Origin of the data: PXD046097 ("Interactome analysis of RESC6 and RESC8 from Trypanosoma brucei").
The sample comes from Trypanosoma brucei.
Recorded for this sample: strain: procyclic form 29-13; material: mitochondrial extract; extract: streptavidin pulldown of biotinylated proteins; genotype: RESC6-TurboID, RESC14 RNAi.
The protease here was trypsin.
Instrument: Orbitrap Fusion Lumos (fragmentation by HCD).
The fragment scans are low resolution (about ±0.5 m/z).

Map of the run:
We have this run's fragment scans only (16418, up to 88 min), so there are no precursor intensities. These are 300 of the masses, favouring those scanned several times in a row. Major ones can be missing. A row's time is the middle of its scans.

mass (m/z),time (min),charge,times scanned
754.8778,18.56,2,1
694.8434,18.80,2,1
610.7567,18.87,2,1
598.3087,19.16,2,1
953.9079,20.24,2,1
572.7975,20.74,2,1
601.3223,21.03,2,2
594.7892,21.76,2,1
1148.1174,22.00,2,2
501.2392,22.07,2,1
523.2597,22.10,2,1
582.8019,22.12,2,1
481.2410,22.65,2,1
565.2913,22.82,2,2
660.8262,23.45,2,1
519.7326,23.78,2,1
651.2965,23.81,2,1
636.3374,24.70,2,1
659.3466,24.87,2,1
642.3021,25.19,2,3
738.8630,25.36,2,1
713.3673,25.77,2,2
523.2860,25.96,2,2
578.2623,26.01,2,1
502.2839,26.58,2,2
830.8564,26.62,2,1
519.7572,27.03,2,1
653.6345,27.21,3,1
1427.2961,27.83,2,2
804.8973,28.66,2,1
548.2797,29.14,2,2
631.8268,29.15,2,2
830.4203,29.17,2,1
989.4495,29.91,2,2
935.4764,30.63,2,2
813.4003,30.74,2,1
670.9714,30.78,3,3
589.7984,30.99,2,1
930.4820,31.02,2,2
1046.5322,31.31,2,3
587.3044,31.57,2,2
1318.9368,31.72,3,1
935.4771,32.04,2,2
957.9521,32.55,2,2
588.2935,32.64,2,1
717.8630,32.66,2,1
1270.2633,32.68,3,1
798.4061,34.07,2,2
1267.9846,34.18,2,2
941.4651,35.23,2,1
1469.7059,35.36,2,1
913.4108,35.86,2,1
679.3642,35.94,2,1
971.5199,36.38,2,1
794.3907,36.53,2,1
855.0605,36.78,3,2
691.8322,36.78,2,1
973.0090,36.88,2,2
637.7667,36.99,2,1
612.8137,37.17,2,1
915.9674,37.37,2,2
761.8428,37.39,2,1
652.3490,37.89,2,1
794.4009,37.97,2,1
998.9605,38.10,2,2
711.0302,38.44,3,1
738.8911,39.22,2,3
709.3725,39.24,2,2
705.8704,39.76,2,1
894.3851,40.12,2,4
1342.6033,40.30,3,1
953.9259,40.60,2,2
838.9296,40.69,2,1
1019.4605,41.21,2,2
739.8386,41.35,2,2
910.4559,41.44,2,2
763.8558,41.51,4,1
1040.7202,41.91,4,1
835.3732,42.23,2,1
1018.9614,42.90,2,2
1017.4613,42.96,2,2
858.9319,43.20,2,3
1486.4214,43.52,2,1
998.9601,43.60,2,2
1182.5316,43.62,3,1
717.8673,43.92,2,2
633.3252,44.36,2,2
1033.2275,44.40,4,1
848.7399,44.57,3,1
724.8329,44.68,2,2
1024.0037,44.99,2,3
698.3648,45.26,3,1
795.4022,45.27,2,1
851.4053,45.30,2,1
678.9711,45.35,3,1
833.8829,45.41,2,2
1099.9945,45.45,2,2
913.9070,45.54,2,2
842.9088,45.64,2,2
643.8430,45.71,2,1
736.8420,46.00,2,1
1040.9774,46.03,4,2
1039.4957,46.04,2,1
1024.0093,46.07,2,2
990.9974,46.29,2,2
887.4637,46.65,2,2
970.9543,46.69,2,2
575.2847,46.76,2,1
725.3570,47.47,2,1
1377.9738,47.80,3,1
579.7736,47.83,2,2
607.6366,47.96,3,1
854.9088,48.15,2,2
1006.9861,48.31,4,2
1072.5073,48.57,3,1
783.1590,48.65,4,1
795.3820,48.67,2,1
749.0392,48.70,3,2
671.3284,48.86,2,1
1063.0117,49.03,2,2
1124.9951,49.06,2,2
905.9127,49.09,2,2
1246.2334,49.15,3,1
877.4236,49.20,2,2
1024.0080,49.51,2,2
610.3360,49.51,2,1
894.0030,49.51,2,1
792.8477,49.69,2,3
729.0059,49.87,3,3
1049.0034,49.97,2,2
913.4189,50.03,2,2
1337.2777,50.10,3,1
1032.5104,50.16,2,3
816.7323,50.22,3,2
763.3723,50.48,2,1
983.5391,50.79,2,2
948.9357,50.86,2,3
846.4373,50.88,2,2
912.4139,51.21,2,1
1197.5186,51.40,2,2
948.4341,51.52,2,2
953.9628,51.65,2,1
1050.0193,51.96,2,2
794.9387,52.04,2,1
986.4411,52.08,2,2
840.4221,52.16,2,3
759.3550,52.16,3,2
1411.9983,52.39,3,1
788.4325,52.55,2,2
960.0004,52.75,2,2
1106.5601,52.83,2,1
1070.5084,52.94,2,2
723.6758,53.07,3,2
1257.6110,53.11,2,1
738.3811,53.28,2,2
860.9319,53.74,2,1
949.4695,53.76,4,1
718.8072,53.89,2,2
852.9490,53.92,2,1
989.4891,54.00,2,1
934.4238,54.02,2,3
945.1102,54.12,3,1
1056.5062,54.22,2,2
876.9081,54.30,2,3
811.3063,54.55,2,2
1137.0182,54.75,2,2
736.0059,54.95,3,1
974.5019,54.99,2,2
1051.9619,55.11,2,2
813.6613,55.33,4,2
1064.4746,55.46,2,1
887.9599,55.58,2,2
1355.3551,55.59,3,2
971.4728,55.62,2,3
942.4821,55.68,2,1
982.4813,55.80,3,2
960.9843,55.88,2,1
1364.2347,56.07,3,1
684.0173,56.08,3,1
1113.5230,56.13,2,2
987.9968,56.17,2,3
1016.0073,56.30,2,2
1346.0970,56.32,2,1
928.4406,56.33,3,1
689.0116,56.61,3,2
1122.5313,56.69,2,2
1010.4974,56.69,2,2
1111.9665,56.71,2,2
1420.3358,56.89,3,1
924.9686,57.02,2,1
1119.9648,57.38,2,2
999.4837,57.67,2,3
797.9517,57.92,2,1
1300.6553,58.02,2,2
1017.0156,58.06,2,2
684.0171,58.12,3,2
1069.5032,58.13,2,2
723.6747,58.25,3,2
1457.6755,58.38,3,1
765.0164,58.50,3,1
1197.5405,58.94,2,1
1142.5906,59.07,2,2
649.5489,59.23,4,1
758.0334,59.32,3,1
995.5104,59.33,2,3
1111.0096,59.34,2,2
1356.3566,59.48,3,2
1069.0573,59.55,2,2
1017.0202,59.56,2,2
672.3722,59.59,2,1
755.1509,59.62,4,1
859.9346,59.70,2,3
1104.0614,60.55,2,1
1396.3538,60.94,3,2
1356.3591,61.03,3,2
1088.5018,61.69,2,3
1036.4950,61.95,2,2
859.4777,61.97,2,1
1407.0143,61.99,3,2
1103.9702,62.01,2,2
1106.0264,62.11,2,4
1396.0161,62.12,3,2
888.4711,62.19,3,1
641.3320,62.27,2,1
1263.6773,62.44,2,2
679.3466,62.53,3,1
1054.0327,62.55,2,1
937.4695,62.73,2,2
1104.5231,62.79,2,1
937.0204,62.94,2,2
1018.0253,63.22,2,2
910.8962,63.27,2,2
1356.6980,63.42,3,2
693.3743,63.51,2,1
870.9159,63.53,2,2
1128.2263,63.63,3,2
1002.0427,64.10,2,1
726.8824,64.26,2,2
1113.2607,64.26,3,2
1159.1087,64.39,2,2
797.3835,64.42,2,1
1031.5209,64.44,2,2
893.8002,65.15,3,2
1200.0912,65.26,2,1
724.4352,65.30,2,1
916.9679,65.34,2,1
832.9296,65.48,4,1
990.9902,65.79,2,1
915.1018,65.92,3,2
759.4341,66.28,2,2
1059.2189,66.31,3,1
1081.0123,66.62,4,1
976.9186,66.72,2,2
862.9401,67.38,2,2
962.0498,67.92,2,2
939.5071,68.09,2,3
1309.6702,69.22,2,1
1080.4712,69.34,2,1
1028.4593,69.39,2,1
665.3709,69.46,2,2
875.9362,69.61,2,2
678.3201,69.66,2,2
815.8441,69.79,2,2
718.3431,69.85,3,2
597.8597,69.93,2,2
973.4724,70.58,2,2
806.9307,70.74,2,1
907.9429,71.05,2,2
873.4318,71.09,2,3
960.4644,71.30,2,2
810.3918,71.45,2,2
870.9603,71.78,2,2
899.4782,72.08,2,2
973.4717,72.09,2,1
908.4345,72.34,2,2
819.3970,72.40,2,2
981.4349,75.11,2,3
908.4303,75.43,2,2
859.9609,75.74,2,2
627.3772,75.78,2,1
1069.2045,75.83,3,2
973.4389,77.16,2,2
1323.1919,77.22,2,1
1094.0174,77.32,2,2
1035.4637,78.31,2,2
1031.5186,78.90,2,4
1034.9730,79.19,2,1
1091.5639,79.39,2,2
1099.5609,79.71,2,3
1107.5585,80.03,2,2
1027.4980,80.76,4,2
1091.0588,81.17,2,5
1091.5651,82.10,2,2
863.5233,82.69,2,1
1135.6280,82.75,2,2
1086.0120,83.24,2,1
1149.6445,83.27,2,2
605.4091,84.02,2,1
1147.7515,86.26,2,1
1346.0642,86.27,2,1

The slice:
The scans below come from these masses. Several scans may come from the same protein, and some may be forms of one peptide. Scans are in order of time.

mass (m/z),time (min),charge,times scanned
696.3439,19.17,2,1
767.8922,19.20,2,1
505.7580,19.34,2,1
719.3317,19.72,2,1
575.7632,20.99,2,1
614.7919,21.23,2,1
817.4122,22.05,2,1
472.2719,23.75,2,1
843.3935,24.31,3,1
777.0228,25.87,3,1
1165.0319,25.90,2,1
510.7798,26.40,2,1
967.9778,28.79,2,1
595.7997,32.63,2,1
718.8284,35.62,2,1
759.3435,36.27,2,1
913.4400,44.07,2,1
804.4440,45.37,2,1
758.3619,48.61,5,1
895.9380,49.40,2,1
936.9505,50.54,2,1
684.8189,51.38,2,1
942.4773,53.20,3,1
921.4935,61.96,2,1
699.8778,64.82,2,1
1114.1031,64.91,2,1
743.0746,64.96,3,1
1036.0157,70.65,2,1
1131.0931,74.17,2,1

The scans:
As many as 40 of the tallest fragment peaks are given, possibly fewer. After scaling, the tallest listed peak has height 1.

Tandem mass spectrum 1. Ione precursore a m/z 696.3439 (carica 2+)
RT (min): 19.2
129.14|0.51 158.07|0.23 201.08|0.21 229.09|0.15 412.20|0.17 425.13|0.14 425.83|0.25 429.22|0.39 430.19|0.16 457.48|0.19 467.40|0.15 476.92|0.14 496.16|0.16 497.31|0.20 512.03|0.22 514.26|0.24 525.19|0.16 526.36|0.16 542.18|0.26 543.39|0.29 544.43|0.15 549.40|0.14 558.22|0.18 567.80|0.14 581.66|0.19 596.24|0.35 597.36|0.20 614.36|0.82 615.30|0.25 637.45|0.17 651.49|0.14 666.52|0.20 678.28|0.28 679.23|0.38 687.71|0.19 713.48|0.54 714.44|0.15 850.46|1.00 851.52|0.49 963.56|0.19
Peak identities: 543.39 [y5], 614.36 [y6 +A], 713.48 [y7 +V], 850.46 [y8 +H], 963.56 [y9 +I], 596.24 [y11++ +NN], 201.08 [b2 +AE], 429.22 [b4 +NN], 542.18 [b5 +I], 679.23 [b6 +H], 158.07 [y1-NH3], 412.20 [b4-NH3], 525.19 [b5-NH3], 514.26 [a5], 687.71 [parent-H2O++], 430.19 [b4 isotope], 615.30 [y6 isotope], 714.44 [y7 isotope], 851.52 [y8 isotope]
Best candidate: AENNIHVASHSGR, very high

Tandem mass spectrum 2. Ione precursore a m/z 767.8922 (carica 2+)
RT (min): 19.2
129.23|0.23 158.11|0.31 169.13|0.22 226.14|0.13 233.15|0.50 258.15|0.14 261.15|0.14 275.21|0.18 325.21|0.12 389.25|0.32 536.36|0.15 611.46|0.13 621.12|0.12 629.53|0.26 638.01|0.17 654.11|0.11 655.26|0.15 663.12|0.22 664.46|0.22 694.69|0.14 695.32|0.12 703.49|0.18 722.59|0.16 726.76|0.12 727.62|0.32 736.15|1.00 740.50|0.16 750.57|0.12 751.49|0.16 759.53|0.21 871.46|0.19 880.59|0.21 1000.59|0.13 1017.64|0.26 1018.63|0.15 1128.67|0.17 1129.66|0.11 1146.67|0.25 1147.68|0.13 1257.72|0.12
Peak identities: 275.21 [y2 +KK], 536.36 [y4 +FN], 664.46 [y5 +K], 880.59 [y7 +TD], 1017.64 [y8 +H], 1146.67 [y9 +E], 638.01 [y10++ +Q], 261.15 [b2 +M[Oxidation]I], 655.26 [b5 +QEH], 871.46 [b7 +TD], 129.23 [y1-H2O], 258.15 [y2-NH3], 1000.59 [y8-NH3], 1257.72 [y10-NH3], 233.15 [a2], 389.25 [b3 or y3], 1128.67 [y9-H2O or b9-H2O], 1018.63 [y8 isotope], 1147.68 [y9 isotope]
Best candidate: M[Oxidation]IQEHTDKFNKK, very high

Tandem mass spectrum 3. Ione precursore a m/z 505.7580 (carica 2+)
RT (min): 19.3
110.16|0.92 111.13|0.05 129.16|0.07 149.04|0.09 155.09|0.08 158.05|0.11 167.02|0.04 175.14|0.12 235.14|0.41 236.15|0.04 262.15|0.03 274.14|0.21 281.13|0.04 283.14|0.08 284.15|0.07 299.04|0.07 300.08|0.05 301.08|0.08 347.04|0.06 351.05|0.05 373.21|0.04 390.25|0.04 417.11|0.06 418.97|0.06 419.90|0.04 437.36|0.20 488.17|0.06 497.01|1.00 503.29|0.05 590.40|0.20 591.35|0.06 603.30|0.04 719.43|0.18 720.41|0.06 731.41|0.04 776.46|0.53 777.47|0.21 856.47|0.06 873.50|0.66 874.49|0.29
Peak identities: 175.14 [y1 +R], 262.15 [y2 +S], 390.25 [y3 +Q], 503.29 [y4 +L], 590.40 [y5 +S], 719.43 [y6 +E], 776.46 [y7 +G], 873.50 [y8 +P], 437.36 [y8++], 235.14 [b2 +HP], 158.05 [y1-NH3], 373.21 [y3-NH3], 856.47 [y8-NH3], 274.14 [b3-H2O], 603.30 [b6-H2O], 731.41 [b7-H2O], 497.01 [parent-H2O++], 591.35 [y5 isotope], 720.41 [y6 isotope], 777.47 [y7 isotope], 874.49 [y8 isotope]
Best candidate: HPGESLQSR, very high

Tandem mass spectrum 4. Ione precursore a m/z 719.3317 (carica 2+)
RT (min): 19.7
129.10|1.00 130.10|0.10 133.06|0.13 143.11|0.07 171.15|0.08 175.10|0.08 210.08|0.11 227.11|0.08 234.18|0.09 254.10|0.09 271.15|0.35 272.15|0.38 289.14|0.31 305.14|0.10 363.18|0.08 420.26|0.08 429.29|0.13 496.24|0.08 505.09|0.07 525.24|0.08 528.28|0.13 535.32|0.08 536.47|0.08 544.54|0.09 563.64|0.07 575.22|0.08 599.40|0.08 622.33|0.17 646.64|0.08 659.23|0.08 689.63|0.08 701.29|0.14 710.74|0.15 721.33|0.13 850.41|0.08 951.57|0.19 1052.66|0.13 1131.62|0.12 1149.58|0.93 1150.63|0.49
Peak identities: 234.18 [y2 +SK], 305.14 [y3 +A], 420.26 [y4 +D], 535.32 [y5 +D], 622.33 [y6 +S], 721.33 [y7 +V], 850.41 [y8 +E], 951.57 [y9 +T], 1052.66 [y10 +T], 1149.58 [y11 +P], 575.22 [y11++], 289.14 [b2 +C[Carbamidomethyl]K], 129.10 [y1-H2O], 1131.62 [y11-H2O], 271.15 [b2-H2O], 272.15 [b2-NH3], 133.06 [a1], 1150.63 [y11 isotope]
Best candidate: C[Carbamidomethyl]KPTTEVSDDASK, very high

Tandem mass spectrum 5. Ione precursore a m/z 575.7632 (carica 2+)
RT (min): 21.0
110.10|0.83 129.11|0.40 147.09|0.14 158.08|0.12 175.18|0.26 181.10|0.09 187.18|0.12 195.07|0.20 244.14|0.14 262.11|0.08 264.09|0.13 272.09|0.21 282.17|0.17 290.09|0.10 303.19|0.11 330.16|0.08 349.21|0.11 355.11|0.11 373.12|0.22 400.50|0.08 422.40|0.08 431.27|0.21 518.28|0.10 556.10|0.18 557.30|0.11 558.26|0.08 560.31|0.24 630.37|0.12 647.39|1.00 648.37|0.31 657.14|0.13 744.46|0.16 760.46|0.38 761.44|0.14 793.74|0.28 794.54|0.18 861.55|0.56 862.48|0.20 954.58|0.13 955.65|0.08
Peak identities: 175.18 [y1 +R], 303.19 [y2 +Q], 431.27 [y3 +Q], 560.31 [y4 +E], 647.39 [y5 +S], 760.46 [y6 +L], 861.55 [y7 +T], 290.09 [b2 +EC[Carbamidomethyl]], 158.08 [y1-NH3], 630.37 [y5-NH3], 272.09 [b2-H2O], 373.12 [b3-H2O], 262.11 [a2], 648.37 [y5 isotope], 761.44 [y6 isotope], 862.48 [y7 isotope]
Best candidate: EC[Carbamidomethyl]TLSEQQR, very high

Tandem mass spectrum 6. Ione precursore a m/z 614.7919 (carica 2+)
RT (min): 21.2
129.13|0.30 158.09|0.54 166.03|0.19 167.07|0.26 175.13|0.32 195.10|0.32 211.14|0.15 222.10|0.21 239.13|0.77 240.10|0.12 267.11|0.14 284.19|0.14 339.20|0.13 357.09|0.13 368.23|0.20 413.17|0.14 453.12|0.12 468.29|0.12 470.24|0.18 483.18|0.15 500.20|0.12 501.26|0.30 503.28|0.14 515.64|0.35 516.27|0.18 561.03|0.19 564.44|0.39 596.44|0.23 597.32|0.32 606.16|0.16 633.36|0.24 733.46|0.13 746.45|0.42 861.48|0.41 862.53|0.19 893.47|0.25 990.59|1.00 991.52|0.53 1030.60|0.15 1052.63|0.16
Peak identities: 175.13 [y1 +R], 470.24 [y4 +SHA], 633.36 [y5 +Y], 746.45 [y6 +L], 861.48 [y7 +D], 990.59 [y8 +E], 564.44 [y9++ +H], 239.13 [b2 +TH], 368.23 [b3 +E], 483.18 [b4 +D], 596.44 [b5 +L], 222.10 [b2-NH3], 211.14 [a2], 606.16 [parent-H2O++], 862.53 [y7 isotope], 991.52 [y8 isotope]
Best candidate: THEDLYSHAR, very high

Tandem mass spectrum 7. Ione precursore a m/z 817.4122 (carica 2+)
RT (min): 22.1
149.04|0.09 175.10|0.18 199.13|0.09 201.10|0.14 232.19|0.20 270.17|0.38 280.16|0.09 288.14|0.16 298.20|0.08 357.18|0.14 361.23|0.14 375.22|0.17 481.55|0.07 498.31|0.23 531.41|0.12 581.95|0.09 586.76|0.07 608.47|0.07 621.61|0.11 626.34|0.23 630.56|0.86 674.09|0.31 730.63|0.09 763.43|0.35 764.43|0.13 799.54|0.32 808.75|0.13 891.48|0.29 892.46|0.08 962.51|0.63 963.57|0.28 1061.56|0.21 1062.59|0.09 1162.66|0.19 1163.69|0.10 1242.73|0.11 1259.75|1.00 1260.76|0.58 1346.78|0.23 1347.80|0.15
Peak identities: 232.19 [y2 +GR], 361.23 [y3 +E], 498.31 [y4 +H], 626.34 [y5 +Q], 763.43 [y6 +H], 891.48 [y7 +Q], 962.51 [y8 +A], 481.55 [y8++], 1061.56 [y9 +V], 531.41 [y9++], 1162.66 [y10 +T], 581.95 [y10++], 1259.75 [y11 +P], 630.56 [y11++], 1346.78 [y12 +S], 674.09 [y12++], 288.14 [b3 +SSL], 375.22 [b4 +S], 608.47 [y5-H2O], 1242.73 [y11-NH3], 270.17 [b3-H2O], 357.18 [b4-H2O], 175.10 [b2 or y1], 730.63 [y13++ or b14++], 808.75 [parent-H2O++], 764.43 [y6 isotope], 892.46 [y7 isotope], 963.57 [y8 isotope], 1062.59 [y9 isotope], 1163.69 [y10 isotope], 1260.76 [y11 isotope], 1347.80 [y12 isotope]
Best candidate: SSLSPTVAQHQHEGR, very high

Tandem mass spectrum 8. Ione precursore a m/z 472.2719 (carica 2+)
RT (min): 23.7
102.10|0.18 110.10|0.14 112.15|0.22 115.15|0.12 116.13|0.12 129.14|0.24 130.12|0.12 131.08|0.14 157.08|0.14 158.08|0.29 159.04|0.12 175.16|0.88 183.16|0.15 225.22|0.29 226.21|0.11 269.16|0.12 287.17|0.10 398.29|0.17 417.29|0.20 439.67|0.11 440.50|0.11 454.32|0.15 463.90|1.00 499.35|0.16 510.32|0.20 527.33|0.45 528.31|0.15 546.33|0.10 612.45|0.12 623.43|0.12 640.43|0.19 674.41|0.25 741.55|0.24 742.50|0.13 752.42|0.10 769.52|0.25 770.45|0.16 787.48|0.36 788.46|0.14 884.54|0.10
Peak identities: 175.16 [y1 +R], 417.29 [y3 +LE], 546.33 [y4 +E], 674.41 [y5 +Q], 787.48 [y6 +I], 398.29 [b3 +RIQ], 527.33 [b4 +E], 640.43 [b5 +L], 769.52 [b6 +E], 157.08 [y1-H2O], 287.17 [y2-NH3], 510.32 [b4-NH3], 623.43 [b5-NH3], 752.42 [b6-NH3], 129.14 [a1], 499.35 [a4], 612.45 [a5], 788.46 [y6 isotope]
Best candidate: RIQELER, high

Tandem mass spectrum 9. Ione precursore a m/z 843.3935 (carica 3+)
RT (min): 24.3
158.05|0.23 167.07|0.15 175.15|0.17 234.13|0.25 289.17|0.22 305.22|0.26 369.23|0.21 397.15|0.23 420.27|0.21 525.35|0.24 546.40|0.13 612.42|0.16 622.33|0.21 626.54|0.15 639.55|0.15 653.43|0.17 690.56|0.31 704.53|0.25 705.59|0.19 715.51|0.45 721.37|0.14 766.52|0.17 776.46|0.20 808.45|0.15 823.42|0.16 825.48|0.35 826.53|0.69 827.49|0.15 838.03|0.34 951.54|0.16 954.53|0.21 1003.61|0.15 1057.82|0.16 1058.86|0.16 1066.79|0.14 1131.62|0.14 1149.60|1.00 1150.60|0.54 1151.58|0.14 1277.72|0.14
Relative to scan 4, the neutral mass is about 1090.51 Da heavier. Recurring here: scan 4's y2, y3, y4, y6, y7, y9 and y11.
Peak identities: 234.13 [y2 +SK], 305.22 [y3 +A], 420.27 [y4 +D], 622.33 [y6 +SD], 721.37 [y7 +V], 951.54 [y9 +TE], 1149.60 [y11 +PT], 1277.72 [y12 +K], 639.55 [y12++], 1066.79 [y19++], 776.46 [y21+++ +GH], 397.15 [b4], 525.35 [b5 +Q], 653.43 [b6 +Q], 766.52 [b7 +L], 823.42 [b8 +G], 954.53 [b9 +M], 546.40 [b10++ +H], 626.54 [b11++ +C[Carbamidomethyl]], 690.56 [b12++ +K], 1131.62 [y11-H2O], 175.15 [a2], 369.23 [a4], 1150.60 [y11 isotope]
Best candidate: TTGHQQLGMHC[Carbamidomethyl]KPTTEVSDDASK, very high

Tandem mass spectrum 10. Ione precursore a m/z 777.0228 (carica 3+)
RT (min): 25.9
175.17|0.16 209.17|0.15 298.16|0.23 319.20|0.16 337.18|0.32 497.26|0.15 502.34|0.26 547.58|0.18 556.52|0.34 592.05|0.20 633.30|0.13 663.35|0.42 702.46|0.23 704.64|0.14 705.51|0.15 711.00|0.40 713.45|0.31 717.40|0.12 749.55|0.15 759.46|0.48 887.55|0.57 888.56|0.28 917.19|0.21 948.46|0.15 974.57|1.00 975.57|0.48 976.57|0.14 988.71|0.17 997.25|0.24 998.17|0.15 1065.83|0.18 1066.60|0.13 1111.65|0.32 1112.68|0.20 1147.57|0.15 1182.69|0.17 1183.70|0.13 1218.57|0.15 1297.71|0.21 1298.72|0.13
Peak identities: 175.17 [y1 +R], 502.34 [y4 +AQQ], 702.46 [y6 +SI], 887.55 [y8 +GQ], 974.57 [y9 +S], 1111.65 [y10 +H], 556.52 [y10++], 1182.69 [y11 +A], 592.05 [y11++], 1297.71 [y12 +D], 749.55 [y14++ +TV], 917.19 [y17++ +GYD], 997.25 [y18++ +C[Carbamidomethyl]], 1065.83 [y19++ +H], 711.00 [y19+++], 337.18 [b3 +AQH], 497.26 [b4 +C[Carbamidomethyl]], 717.40 [b6 +GY], 1147.57 [b10], 1218.57 [b11 +A], 547.58 [y10-H2O++], 319.20 [b3-H2O], 975.57 [y9 isotope], 1112.68 [y10 isotope], 1183.70 [y11 isotope], 1298.72 [y12 isotope]
Best candidate: AQHC[Carbamidomethyl]GYDTVDAHSGQSIAQQR, very high

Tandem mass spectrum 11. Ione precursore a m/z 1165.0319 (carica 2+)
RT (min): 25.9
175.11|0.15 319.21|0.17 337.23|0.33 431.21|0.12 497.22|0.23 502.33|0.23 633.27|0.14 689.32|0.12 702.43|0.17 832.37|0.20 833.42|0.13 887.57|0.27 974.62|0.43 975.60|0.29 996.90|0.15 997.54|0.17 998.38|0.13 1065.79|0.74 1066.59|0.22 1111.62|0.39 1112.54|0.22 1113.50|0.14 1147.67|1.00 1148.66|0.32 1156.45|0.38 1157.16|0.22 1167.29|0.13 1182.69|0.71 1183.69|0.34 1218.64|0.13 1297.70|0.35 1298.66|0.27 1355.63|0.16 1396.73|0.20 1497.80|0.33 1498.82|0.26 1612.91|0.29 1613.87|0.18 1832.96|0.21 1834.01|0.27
Same neutral mass as scan 10, in a different charge state and at about the same time. The peaks in common include scan 10's y6, y8, y9, y10, y11, y12, y18++ and y19++.
Peak identities: 175.11 [y1 +R], 431.21 [y3 +QQ], 502.33 [y4 +A], 702.43 [y6 +SI], 887.57 [y8 +GQ], 974.62 [y9 +S], 1111.62 [y10 +H], 1182.69 [y11 +A], 1297.70 [y12 +D], 1396.73 [y13 +V], 1497.80 [y14 +T], 1612.91 [y15 +D], 1832.96 [y17 +GY], 996.90 [y18++ +C[Carbamidomethyl]], 1065.79 [y19++ +H], 337.23 [b3 +AQH], 497.22 [b4 +C[Carbamidomethyl]], 832.37 [b7 +GYD], 1147.67 [b10 +TVD], 1218.64 [b11 +A], 1355.63 [b12 +H], 319.21 [b3-H2O], 689.32 [a6], 1156.45 [parent-H2O++], 833.42 [b7 isotope], 975.60 [y9 isotope], 1112.54 [y10 isotope], 1148.66 [b10 isotope], 1183.69 [y11 isotope], 1298.66 [y12 isotope], 1498.82 [y14 isotope], 1613.87 [y15 isotope], 1834.01 [y17 isotope]
Best candidate: AQHC[Carbamidomethyl]GYDTVDAHSGQSIAQQR, very high

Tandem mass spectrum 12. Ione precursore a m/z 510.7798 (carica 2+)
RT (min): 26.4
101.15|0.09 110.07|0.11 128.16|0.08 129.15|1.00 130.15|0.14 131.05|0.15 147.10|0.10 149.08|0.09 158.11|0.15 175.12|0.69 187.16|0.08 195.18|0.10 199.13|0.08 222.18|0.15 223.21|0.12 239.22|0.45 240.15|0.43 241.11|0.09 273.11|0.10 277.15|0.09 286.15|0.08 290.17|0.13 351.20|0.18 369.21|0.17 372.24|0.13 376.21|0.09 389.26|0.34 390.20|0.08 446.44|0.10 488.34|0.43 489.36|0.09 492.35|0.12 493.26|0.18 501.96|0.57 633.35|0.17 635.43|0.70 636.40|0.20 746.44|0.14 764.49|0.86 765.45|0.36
Peak identities: 175.12 [y1 +R], 290.17 [y2 +D], 389.26 [y3 +V], 488.34 [y4 +V], 635.43 [y5 +F], 764.49 [y6 +E], 158.11 [y1-NH3], 273.11 [y2-NH3], 372.24 [y3-NH3], 746.44 [y6-H2O], 239.22 [b2-H2O], 369.21 [b3-NH3], 101.15 [a1], 501.96 [parent-H2O++], 390.20 [y3 isotope], 489.36 [y4 isotope], 636.40 [y5 isotope], 765.45 [y6 isotope]
Best candidate: QKEFVVDR, very high

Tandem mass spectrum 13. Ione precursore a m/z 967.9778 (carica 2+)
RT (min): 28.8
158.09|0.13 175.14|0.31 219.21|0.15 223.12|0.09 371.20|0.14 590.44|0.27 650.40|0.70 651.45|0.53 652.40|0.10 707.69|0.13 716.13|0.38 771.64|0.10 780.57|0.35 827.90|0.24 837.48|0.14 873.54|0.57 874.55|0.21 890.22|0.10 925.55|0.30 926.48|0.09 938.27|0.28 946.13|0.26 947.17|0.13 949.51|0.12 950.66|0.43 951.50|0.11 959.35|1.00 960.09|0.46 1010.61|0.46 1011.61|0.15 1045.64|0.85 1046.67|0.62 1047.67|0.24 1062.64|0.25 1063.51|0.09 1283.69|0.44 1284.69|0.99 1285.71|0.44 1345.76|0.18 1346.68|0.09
Relative to scan 3, this peptide measures about 924.44 Da heavier. The peaks in common include scan 3's y1, y5 and y8.
Peak identities: 175.14 [y1 +R], 590.44 [y5], 873.54 [y8 +PGE], 1010.61 [y9 +H], 716.13 [y12++ +TYR], 780.57 [y13++ +E], 925.55 [b7], 1062.64 [b8 +H], 1345.76 [b11 +PGE], 837.48 [b14++ +SLQ], 158.09 [y1-NH3], 771.64 [y13-H2O++], 219.21 [a2], 959.35 [parent-H2O++], 874.55 [y8 isotope], 926.48 [b7 isotope], 1011.61 [y9 isotope], 1063.51 [b8 isotope], 1346.68 [b11 isotope]
Best candidate: FVEETYRHPGESLQSR, high

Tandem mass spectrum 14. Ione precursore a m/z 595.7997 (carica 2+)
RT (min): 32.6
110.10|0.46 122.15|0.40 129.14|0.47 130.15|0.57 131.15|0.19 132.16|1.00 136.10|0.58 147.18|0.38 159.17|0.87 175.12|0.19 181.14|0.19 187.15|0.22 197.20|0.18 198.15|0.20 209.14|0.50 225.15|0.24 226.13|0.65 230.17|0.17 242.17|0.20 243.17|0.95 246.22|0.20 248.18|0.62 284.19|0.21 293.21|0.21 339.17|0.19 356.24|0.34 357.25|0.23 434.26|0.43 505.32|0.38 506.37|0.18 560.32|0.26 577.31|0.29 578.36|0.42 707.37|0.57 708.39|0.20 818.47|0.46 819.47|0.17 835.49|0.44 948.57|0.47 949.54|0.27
Peak identities: 147.18 [y1 +K], 248.18 [y2 +T], 434.26 [y3 +W], 505.32 [y4 +A], 707.37 [y6 +SD], 835.49 [y7 +Q], 948.57 [y8 +L], 243.17 [b2 +NQ], 356.24 [b3 +L], 129.14 [y1-H2O], 130.15 [y1-NH3], 230.17 [y2-H2O], 225.15 [b2-H2O], 226.13 [b2-NH3], 339.17 [b3-NH3], 159.17 [W immonium], 506.37 [y4 isotope], 708.39 [y6 isotope], 949.54 [y8 isotope]
Best candidate: NQLQSDAWTK, very high

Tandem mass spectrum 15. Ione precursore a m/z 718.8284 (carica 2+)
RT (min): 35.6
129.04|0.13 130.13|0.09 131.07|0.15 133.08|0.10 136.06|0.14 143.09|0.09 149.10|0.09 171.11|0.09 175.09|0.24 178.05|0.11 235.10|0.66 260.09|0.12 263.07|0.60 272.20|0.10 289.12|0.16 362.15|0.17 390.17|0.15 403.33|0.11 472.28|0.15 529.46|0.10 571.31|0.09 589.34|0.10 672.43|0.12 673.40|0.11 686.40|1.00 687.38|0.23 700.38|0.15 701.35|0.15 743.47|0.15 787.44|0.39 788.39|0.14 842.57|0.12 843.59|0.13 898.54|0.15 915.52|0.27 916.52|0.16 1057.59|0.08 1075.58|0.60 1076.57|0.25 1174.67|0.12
Peak identities: 175.09 [y1 +R], 403.33 [y3 +VE], 589.34 [y5 +GE], 686.40 [y6 +P], 787.44 [y7 +T], 915.52 [y8 +Q], 1075.58 [y9 +C[Carbamidomethyl]], 1174.67 [y10 +V], 263.07 [b2 +DF], 362.15 [b3 +V], 571.31 [y5-H2O], 898.54 [y8-NH3], 1057.59 [y9-H2O], 529.46 [y9-H2O++], 235.10 [a2], 687.38 [y6 isotope], 788.39 [y7 isotope], 916.52 [y8 isotope], 1076.57 [y9 isotope]
Best candidate: DFVC[Carbamidomethyl]QTPGEVER, very high

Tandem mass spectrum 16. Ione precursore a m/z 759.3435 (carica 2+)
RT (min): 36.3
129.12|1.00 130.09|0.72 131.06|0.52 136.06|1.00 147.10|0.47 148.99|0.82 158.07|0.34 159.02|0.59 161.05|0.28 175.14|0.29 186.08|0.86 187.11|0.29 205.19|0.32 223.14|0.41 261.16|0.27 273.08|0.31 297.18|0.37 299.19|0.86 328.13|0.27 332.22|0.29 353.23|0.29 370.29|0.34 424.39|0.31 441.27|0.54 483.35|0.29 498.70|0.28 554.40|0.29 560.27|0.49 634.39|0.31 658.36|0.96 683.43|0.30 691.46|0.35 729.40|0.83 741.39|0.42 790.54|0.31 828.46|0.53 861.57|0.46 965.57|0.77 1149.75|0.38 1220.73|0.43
Peak identities: no assignments
Best candidate: unidentified

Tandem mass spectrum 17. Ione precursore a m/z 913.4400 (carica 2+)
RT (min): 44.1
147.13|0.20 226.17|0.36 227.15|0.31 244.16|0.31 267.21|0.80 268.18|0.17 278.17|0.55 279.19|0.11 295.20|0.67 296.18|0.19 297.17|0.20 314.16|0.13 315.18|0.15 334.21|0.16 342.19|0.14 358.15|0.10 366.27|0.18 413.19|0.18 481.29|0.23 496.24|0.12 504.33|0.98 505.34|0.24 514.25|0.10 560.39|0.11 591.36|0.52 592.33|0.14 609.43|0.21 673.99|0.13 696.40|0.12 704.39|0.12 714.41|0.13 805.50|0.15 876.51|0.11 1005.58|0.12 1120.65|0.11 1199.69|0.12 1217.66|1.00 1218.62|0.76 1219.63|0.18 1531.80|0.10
Peak identities: 147.13 [y1 +K], 278.17 [y2 +M], 504.33 [y4 +PE], 591.36 [y5 +S], 704.39 [y6 +L], 805.50 [y7 +T], 876.51 [y8 +A], 1005.58 [y9 +E], 1120.65 [y10 +D], 1217.66 [y11 +P], 1531.80 [y14 +ADK], 295.20 [b2 +FF], 366.27 [b3 +A], 481.29 [b4 +D], 609.43 [b5 +K], 1199.69 [y11-H2O], 267.21 [a2], 505.34 [y4 isotope], 1218.62 [y11 isotope]
Best candidate: FFADKPDEATLSPEMK, very high

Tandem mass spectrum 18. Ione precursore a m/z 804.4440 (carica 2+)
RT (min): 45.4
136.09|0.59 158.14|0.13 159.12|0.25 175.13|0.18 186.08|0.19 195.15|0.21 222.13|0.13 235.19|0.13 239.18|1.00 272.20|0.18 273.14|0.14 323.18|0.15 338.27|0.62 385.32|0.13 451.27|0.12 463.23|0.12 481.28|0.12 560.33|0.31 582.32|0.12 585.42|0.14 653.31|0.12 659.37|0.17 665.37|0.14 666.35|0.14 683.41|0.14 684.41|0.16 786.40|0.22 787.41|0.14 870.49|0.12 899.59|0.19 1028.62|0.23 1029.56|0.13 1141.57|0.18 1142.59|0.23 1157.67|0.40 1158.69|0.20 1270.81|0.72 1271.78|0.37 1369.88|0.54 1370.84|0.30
Peak identities: 175.13 [y1 +R], 272.20 [y2 +P], 385.32 [y3 +I], 585.42 [y5 +SI], 684.41 [y6 +V], 899.59 [y8 +NT], 1028.62 [y9 +E], 1157.67 [y10 +E], 1270.81 [y11 +L], 1369.88 [y12 +V], 239.18 [b2 +TH], 338.27 [b3 +V], 451.27 [b4 +L], 158.14 [y1-NH3], 481.28 [y4-NH3], 222.13 [b2-NH3], 1029.56 [y9 isotope], 1158.69 [y10 isotope], 1271.78 [y11 isotope], 1370.84 [y12 isotope]
Best candidate: THVLEENTVSIIPR, very high

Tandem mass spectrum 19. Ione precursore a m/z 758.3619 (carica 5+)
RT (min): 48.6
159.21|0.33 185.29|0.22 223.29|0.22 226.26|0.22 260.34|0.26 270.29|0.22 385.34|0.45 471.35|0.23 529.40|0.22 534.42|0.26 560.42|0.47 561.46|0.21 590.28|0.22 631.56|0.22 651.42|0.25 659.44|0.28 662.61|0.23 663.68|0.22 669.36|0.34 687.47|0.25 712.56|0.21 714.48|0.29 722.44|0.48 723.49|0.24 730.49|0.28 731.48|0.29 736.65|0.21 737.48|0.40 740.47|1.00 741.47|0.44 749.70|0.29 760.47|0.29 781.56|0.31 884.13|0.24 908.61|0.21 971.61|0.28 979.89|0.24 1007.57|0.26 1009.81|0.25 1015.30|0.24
Peak identities: no assignments
Best candidate: no reliable match

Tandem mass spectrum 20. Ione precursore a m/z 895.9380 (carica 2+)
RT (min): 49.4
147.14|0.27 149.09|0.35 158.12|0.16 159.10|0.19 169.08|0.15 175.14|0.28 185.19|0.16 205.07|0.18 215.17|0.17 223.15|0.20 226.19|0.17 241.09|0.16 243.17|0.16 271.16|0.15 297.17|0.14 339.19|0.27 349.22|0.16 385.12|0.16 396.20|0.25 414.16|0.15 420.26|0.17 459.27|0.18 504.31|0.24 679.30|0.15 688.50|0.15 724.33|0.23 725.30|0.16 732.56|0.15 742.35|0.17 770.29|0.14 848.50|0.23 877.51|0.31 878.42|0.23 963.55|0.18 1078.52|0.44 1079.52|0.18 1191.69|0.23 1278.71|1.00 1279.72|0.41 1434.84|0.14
Peak identities: 175.14 [y1 +R], 504.31 [y4 +TVE], 688.50 [y6 +AI], 848.50 [y7 +C[Carbamidomethyl]], 963.55 [y8 +D], 1078.52 [y9 +D], 1191.69 [y10 +I], 1278.71 [y11 +S], 1434.84 [y13 +GV], 243.17 [b2 +EL], 414.16 [b4 +NG], 158.12 [y1-NH3], 226.19 [b2-NH3], 339.19 [b3-H2O], 396.20 [b4-H2O], 215.17 [a2], 1079.52 [y9 isotope], 1279.72 [y11 isotope]
Best candidate: ELNGVSIDDC[Carbamidomethyl]AITVER, very high

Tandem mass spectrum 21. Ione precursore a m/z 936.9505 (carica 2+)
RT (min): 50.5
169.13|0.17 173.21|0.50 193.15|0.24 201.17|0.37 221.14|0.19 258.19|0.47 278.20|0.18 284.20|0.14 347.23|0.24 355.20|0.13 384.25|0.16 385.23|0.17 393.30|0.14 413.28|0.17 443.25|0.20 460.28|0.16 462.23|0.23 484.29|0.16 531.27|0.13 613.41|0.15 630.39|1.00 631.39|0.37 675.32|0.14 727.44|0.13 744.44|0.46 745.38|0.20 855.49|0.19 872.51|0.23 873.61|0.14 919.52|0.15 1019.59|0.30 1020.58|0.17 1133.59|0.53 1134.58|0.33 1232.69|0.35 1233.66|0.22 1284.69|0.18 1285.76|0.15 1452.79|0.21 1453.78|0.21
Peak identities: 347.23 [y3 +AEK], 462.23 [y4 +D], 630.39 [y6 +PA], 744.44 [y7 +N], 872.51 [y8 +Q], 1019.59 [y9 +F], 1133.59 [y10 +N], 1232.69 [y11 +V], 1452.79 [y13 +GY], 201.17 [b2 +SL], 258.19 [b3 +G], 855.49 [y8-NH3], 460.28 [b5-H2O], 173.21 [a2], 393.30 [a4], 613.41 [a6], 631.39 [y6 isotope], 745.38 [y7 isotope], 873.61 [y8 isotope], 1020.58 [y9 isotope], 1134.58 [y10 isotope], 1233.66 [y11 isotope], 1453.78 [y13 isotope]
Best candidate: SLGYGYVNFQNPADAEK, very high

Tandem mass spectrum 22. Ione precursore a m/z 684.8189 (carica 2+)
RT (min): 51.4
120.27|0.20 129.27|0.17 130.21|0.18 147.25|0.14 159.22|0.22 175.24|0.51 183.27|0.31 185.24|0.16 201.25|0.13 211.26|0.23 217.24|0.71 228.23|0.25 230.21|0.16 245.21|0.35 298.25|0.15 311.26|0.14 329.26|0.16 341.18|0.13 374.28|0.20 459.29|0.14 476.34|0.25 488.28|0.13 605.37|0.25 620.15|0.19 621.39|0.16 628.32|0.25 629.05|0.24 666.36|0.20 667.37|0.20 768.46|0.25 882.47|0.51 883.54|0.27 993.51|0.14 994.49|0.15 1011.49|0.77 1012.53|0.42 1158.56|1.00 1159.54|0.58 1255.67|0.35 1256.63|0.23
Peak identities: 175.24 [y1 +R], 476.34 [y3 +WD], 605.37 [y4 +E], 768.46 [y5 +Y], 882.47 [y6 +N], 1011.49 [y7 +E], 1158.56 [y8 +F], 1255.67 [y9 +P], 628.32 [y9++], 211.26 [b2 +IP], 993.51 [y7-H2O], 994.49 [y7-NH3], 183.27 [a2], 459.29 [y3-NH3 or a4], 120.27 [F immonium], 159.22 [W immonium], 883.54 [y6 isotope], 1012.53 [y7 isotope], 1159.54 [y8 isotope], 1256.63 [y9 isotope]
Best candidate: IPFENYEWDR, very high

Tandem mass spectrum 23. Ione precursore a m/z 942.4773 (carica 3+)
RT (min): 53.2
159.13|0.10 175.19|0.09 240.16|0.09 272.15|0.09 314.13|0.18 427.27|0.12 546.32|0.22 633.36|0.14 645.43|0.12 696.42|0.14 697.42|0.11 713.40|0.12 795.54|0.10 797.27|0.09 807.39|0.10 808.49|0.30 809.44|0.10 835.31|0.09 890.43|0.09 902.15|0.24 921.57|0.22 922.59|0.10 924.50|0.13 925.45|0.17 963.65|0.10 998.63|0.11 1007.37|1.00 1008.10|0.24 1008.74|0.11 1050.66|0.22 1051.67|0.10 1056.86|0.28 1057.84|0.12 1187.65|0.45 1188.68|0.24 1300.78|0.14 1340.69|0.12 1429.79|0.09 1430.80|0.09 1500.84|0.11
Peak identities: 175.19 [y1 +R], 546.32 [y5], 645.43 [y6 +V], 808.49 [y7 +Y], 921.57 [y8 +I], 1050.66 [y9 +E], 1187.65 [y10 +H], 1300.78 [y11 +I], 1429.79 [y12 +E], 1500.84 [y13 +A], 902.15 [y16++ +SQS], 1007.37 [y18++ +PL], 1056.86 [y19++ +V], 272.15 [b3 +VGD], 696.42 [b8-H2O], 795.54 [b9-H2O], 809.44 [y7 isotope], 922.59 [y8 isotope], 1051.67 [y9 isotope], 1188.68 [y10 isotope], 1430.80 [y12 isotope]
Best candidate: VGDGQGSIVPLSQSAEIHEIYVGANER, very high

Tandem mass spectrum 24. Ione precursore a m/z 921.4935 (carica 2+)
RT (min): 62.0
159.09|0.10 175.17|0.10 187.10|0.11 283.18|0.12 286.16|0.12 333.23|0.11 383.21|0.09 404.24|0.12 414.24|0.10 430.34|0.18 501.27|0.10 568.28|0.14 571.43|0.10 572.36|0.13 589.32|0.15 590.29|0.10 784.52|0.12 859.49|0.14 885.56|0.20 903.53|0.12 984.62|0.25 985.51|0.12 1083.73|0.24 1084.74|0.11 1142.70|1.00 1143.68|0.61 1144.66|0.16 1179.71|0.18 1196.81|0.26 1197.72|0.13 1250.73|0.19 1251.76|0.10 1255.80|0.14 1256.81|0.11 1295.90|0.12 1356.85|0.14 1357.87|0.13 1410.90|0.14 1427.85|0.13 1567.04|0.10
Peak identities: 175.17 [y1 +R], 430.34 [y4 +ALA], 859.49 [y9], 1142.70 [y12 +PSV], 1255.80 [y13 +L], 1356.85 [y14 +T], 1427.85 [y15 +A], 187.10 [b2 +DA], 286.16 [b3 +V], 414.24 [b4 +Q], 1410.90 [y15-NH3], 568.28 [b6-H2O], 159.09 [a2], 1143.68 [y12 isotope], 1256.81 [y13 isotope], 1357.87 [y14 isotope]
Best candidate: DAVQATLPSVATAADALAR selected as M+1, very high

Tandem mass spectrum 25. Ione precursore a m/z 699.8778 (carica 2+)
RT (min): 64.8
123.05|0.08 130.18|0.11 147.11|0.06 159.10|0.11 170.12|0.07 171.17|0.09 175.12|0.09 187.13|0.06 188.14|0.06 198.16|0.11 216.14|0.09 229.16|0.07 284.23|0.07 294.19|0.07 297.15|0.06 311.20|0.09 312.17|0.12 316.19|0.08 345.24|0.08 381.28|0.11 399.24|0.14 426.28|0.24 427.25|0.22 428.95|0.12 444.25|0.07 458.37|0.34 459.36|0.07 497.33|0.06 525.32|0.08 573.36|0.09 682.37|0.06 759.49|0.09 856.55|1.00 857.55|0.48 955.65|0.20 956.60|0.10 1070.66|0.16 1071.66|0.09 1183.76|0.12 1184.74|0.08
Peak identities: 175.12 [y1 +R], 345.24 [y3 +GL], 458.37 [y4 +I], 573.36 [y5 +D], 759.49 [y6 +W], 856.55 [y7 +P], 428.95 [y7++], 955.65 [y8 +V], 1070.66 [y9 +D], 1183.76 [y10 +L], 216.14 [b2 +QS], 444.25 [b4 +LD], 198.16 [b2-H2O], 311.20 [b3-H2O], 312.17 [b3-NH3], 426.28 [b4-H2O], 525.32 [b5-H2O], 188.14 [a2], 159.10 [W immonium], 459.36 [y4 isotope], 857.55 [y7 isotope], 956.60 [y8 isotope], 1071.66 [y9 isotope], 1184.74 [y10 isotope]
Best candidate: QSLDVPWDIGLR, very high

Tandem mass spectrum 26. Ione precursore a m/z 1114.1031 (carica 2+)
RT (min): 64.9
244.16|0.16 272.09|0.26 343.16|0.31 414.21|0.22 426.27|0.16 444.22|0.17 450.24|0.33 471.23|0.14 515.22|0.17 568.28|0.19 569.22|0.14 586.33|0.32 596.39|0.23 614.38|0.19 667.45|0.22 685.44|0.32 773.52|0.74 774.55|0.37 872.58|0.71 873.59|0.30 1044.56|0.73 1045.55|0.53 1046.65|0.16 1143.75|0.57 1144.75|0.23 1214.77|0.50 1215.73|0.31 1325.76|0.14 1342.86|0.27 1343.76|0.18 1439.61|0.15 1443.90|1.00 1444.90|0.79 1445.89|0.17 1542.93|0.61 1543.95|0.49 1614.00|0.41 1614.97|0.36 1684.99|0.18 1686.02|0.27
Peak identities: 450.24 [y4], 773.52 [y7 +PLI], 872.58 [y8 +V], 1044.56 [y10 +GD], 1143.75 [y11 +V], 1214.77 [y12 +A], 1342.86 [y13 +Q], 1443.90 [y14 +T], 1542.93 [y15 +V], 1614.00 [y16 +A], 1684.99 [y17 +A], 272.09 [b3 +VGD], 614.38 [b7], 685.44 [b8 +A], 1325.76 [y13-NH3], 596.39 [b7-H2O], 667.45 [b8-H2O], 244.16 [a3], 444.22 [a5], 515.22 [a6], 774.55 [y7 isotope], 873.59 [y8 isotope], 1045.55 [y10 isotope], 1144.75 [y11 isotope], 1215.73 [y12 isotope], 1343.76 [y13 isotope], 1444.90 [y14 isotope], 1543.95 [y15 isotope], 1614.97 [y16 isotope]
Best candidate: VGDVTAAAVTQAVGDVPLISTSR, very high

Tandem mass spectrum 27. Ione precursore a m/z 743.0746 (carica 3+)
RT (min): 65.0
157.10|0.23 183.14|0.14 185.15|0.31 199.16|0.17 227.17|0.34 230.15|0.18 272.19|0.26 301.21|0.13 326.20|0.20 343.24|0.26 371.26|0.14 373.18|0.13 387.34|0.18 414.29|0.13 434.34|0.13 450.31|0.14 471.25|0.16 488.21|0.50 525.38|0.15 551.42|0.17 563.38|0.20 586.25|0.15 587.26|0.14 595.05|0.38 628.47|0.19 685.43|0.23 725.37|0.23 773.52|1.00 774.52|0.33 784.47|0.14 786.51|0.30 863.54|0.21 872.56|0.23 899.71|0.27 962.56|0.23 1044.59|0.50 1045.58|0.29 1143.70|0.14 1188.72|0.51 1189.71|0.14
Same neutral mass as scan 26, in a different charge state and at about the same time. The peaks in common include scan 26's b3, b8, y4, y7, y8, y10 and y11.
Peak identities: 450.31 [y4], 563.38 [y5 +I], 773.52 [y7 +PL], 387.34 [y7++], 872.56 [y8 +V], 1044.59 [y10 +GD], 1143.70 [y11 +V], 157.10 [b2 +VG], 272.19 [b3 +D], 371.26 [b4 +V], 685.43 [b8], 784.47 [b9 +V], 525.38 [b6-H2O], 343.24 [a4 or b8++], 774.52 [y7 isotope], 1045.58 [y10 isotope]
Best candidate: VGDVTAAAVTQAVGDVPLISTSR, very high

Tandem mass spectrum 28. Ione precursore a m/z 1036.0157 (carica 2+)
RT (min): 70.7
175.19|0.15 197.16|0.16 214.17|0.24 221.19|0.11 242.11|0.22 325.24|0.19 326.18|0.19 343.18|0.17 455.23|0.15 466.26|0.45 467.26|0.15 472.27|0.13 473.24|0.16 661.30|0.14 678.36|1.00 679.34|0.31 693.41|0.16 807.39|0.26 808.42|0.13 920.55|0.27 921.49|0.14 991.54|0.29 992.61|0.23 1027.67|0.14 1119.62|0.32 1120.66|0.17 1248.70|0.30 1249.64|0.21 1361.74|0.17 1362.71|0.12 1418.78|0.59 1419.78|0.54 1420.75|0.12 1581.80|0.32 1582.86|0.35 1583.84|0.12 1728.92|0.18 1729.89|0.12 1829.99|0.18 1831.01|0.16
Peak identities: 175.19 [y1 +R], 466.26 [y3 +YQ], 678.36 [y5 +PD], 807.39 [y6 +E], 920.55 [y7 +L], 991.54 [y8 +A], 1119.62 [y9 +Q], 1248.70 [y10 +E], 1361.74 [y11 +L], 1418.78 [y12 +G], 1581.80 [y13 +Y], 1728.92 [y14 +F], 1829.99 [y15 +T], 242.11 [b2 +QL], 343.18 [b3 +T], 661.30 [y5-NH3], 325.24 [b3-H2O], 326.18 [b3-NH3], 472.27 [b4-H2O], 473.24 [b4-NH3], 693.41 [b6-NH3], 214.17 [a2], 467.26 [y3 isotope], 679.34 [y5 isotope], 808.42 [y6 isotope], 921.49 [y7 isotope], 992.61 [y8 isotope], 1120.66 [y9 isotope], 1249.64 [y10 isotope], 1362.71 [y11 isotope], 1419.78 [y12 isotope], 1582.86 [y13 isotope], 1729.89 [y14 isotope], 1831.01 [y15 isotope]
Best candidate: QLTFYGLEQALEPDYQR, very high

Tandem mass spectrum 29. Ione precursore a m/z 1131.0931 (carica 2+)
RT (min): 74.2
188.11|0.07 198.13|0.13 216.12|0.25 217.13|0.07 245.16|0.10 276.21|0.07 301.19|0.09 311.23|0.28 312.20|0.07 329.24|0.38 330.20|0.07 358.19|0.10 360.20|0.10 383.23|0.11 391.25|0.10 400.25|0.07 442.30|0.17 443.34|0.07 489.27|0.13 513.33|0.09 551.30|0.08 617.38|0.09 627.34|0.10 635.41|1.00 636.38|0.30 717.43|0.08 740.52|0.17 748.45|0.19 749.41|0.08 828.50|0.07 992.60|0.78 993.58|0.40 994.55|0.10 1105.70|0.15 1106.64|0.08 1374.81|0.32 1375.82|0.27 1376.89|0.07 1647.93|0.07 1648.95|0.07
Peak identities: 276.21 [y2 +EK], 391.25 [y3 +D], 635.41 [y5 +PF], 748.45 [y6 +L], 992.60 [y8 +PF], 1105.70 [y9 +L], 1374.81 [y12 +PTA], 1647.93 [y15 +GSE], 216.12 [b2 +NT], 329.24 [b3 +I], 442.30 [b4 +I], 513.33 [b5 +A], 617.38 [y5-H2O], 198.13 [b2-H2O], 311.23 [b3-H2O], 740.52 [b8-H2O], 188.11 [a2], 301.19 [a3], 636.38 [y5 isotope], 749.41 [y6 isotope], 993.58 [y8 isotope], 1106.64 [y9 isotope], 1375.82 [y12 isotope], 1648.95 [y15 isotope]
Best candidate: NTIIATGSEPTALPFLPFDEK, very high

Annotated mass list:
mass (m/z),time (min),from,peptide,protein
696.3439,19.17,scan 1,AENNIHVASHSGR,"tRNA pseudouridine synthase A, putative (Q38AZ7)"
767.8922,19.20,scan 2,M[Oxidation]IQEHTDKFNKK,KMP-11/1
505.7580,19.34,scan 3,HPGESLQSR,Uncharacterized protein (Q38ET1)
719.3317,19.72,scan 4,C[Carbamidomethyl]KPTTEVSDDASK,Tb04.3M17.610
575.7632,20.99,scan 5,EC[Carbamidomethyl]TLSEQQR,Tb04.3M17.610
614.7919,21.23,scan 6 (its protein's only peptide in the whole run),THEDLYSHAR,Protein-serine/threonine kinase (Q385U0) (rests on one peptide)
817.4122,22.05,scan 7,SSLSPTVAQHQHEGR,Tb04.3M17.610
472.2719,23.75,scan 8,RIQELER,-
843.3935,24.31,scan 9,TTGHQQLGMHC[Carbamidomethyl]KPTTEVSDDASK,Tb04.3M17.610
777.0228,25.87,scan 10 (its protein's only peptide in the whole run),AQHC[Carbamidomethyl]GYDTVDAHSGQSIAQQR,Tb03.27C5.230 (rests on one peptide)
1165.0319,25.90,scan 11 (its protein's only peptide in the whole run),AQHC[Carbamidomethyl]GYDTVDAHSGQSIAQQR,Tb03.27C5.230 (rests on one peptide)
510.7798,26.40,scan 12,QKEFVVDR,Tb08.11J15.640
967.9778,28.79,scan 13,FVEETYRHPGESLQSR,Uncharacterized protein (Q38ET1)
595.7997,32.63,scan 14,NQLQSDAWTK,Tb04.3M17.610
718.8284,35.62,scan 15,DFVC[Carbamidomethyl]QTPGEVER,Tb04.3M17.610
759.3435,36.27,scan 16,unknown,-
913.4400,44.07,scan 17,FFADKPDEATLSPEMK,KMP-11/1
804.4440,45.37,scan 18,THVLEENTVSIIPR,Uncharacterized protein (Q38ET1)
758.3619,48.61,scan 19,unknown,-
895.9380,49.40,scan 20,ELNGVSIDDC[Carbamidomethyl]AITVER,Polyadenylate-binding protein (Q38DU2)
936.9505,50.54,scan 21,SLGYGYVNFQNPADAEK,Polyadenylate-binding protein (Q38DU2)
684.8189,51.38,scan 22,IPFENYEWDR,Tb06.26G9.610
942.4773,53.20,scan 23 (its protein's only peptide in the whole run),VGDGQGSIVPLSQSAEIHEIYVGANER,Tb05.29K2.440 (rests on one peptide)
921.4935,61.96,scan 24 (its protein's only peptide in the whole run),DAVQATLPSVATAADALAR selected as M+1,Protein-serine/threonine kinase (Q385U0) (rests on one peptide)
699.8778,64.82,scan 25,QSLDVPWDIGLR,Tb04.3M17.610
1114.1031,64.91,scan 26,VGDVTAAAVTQAVGDVPLISTSR,Tb04.3M17.610
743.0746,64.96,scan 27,VGDVTAAAVTQAVGDVPLISTSR,Tb04.3M17.610
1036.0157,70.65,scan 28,QLTFYGLEQALEPDYQR,Tb06.26G9.610
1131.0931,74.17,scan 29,NTIIATGSEPTALPFLPFDEK,Dihydrolipoyl dehydrogenase (Q04933)

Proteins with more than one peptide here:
- Scans 2 and 17: 2 peptides of Kinetoplastid membrane protein 11 (KMP-11/1, P69300). These scans cover residues 30-45 and 54-65 of its 92 residues.
- Scans 3, 13 and 18: 3 peptides of Uncharacterized protein (Tb09.160.4750, Q38ET1). These scans cover residues 72-85 and 549-564 of its 666 residues.
- Scans 4, 5, 7, 9, 14, 15, 25, 26 and 27: 8 peptides of DUF7759 domain-containing protein (Tb04.3M17.610, Q584J4). These scans cover residues 25-39, 122-144, 330-341, 952-961, 1197-1205, 1231-1253 and 1298-1309 of its 1378 residues.
- Scans 6 and 24: 2 peptides of Protein-serine/threonine kinase (Tb11.02.2390, Q385U0). These scans cover residues 35-53 and 100-109 of its 445 residues.
- Scans 20 and 21: 2 peptides of Polyadenylate-binding protein (Tb09.211.2150, Q38DU2). These scans cover residues 49-65 and 155-170 of its 555 residues.
- Scans 22 and 28: 2 peptides of 3-hydroxy-3-methylglutaryl coenzyme A reductase (Tb06.26G9.610, Q587C0). These scans cover residues 33-49 and 78-87 of its 434 residues.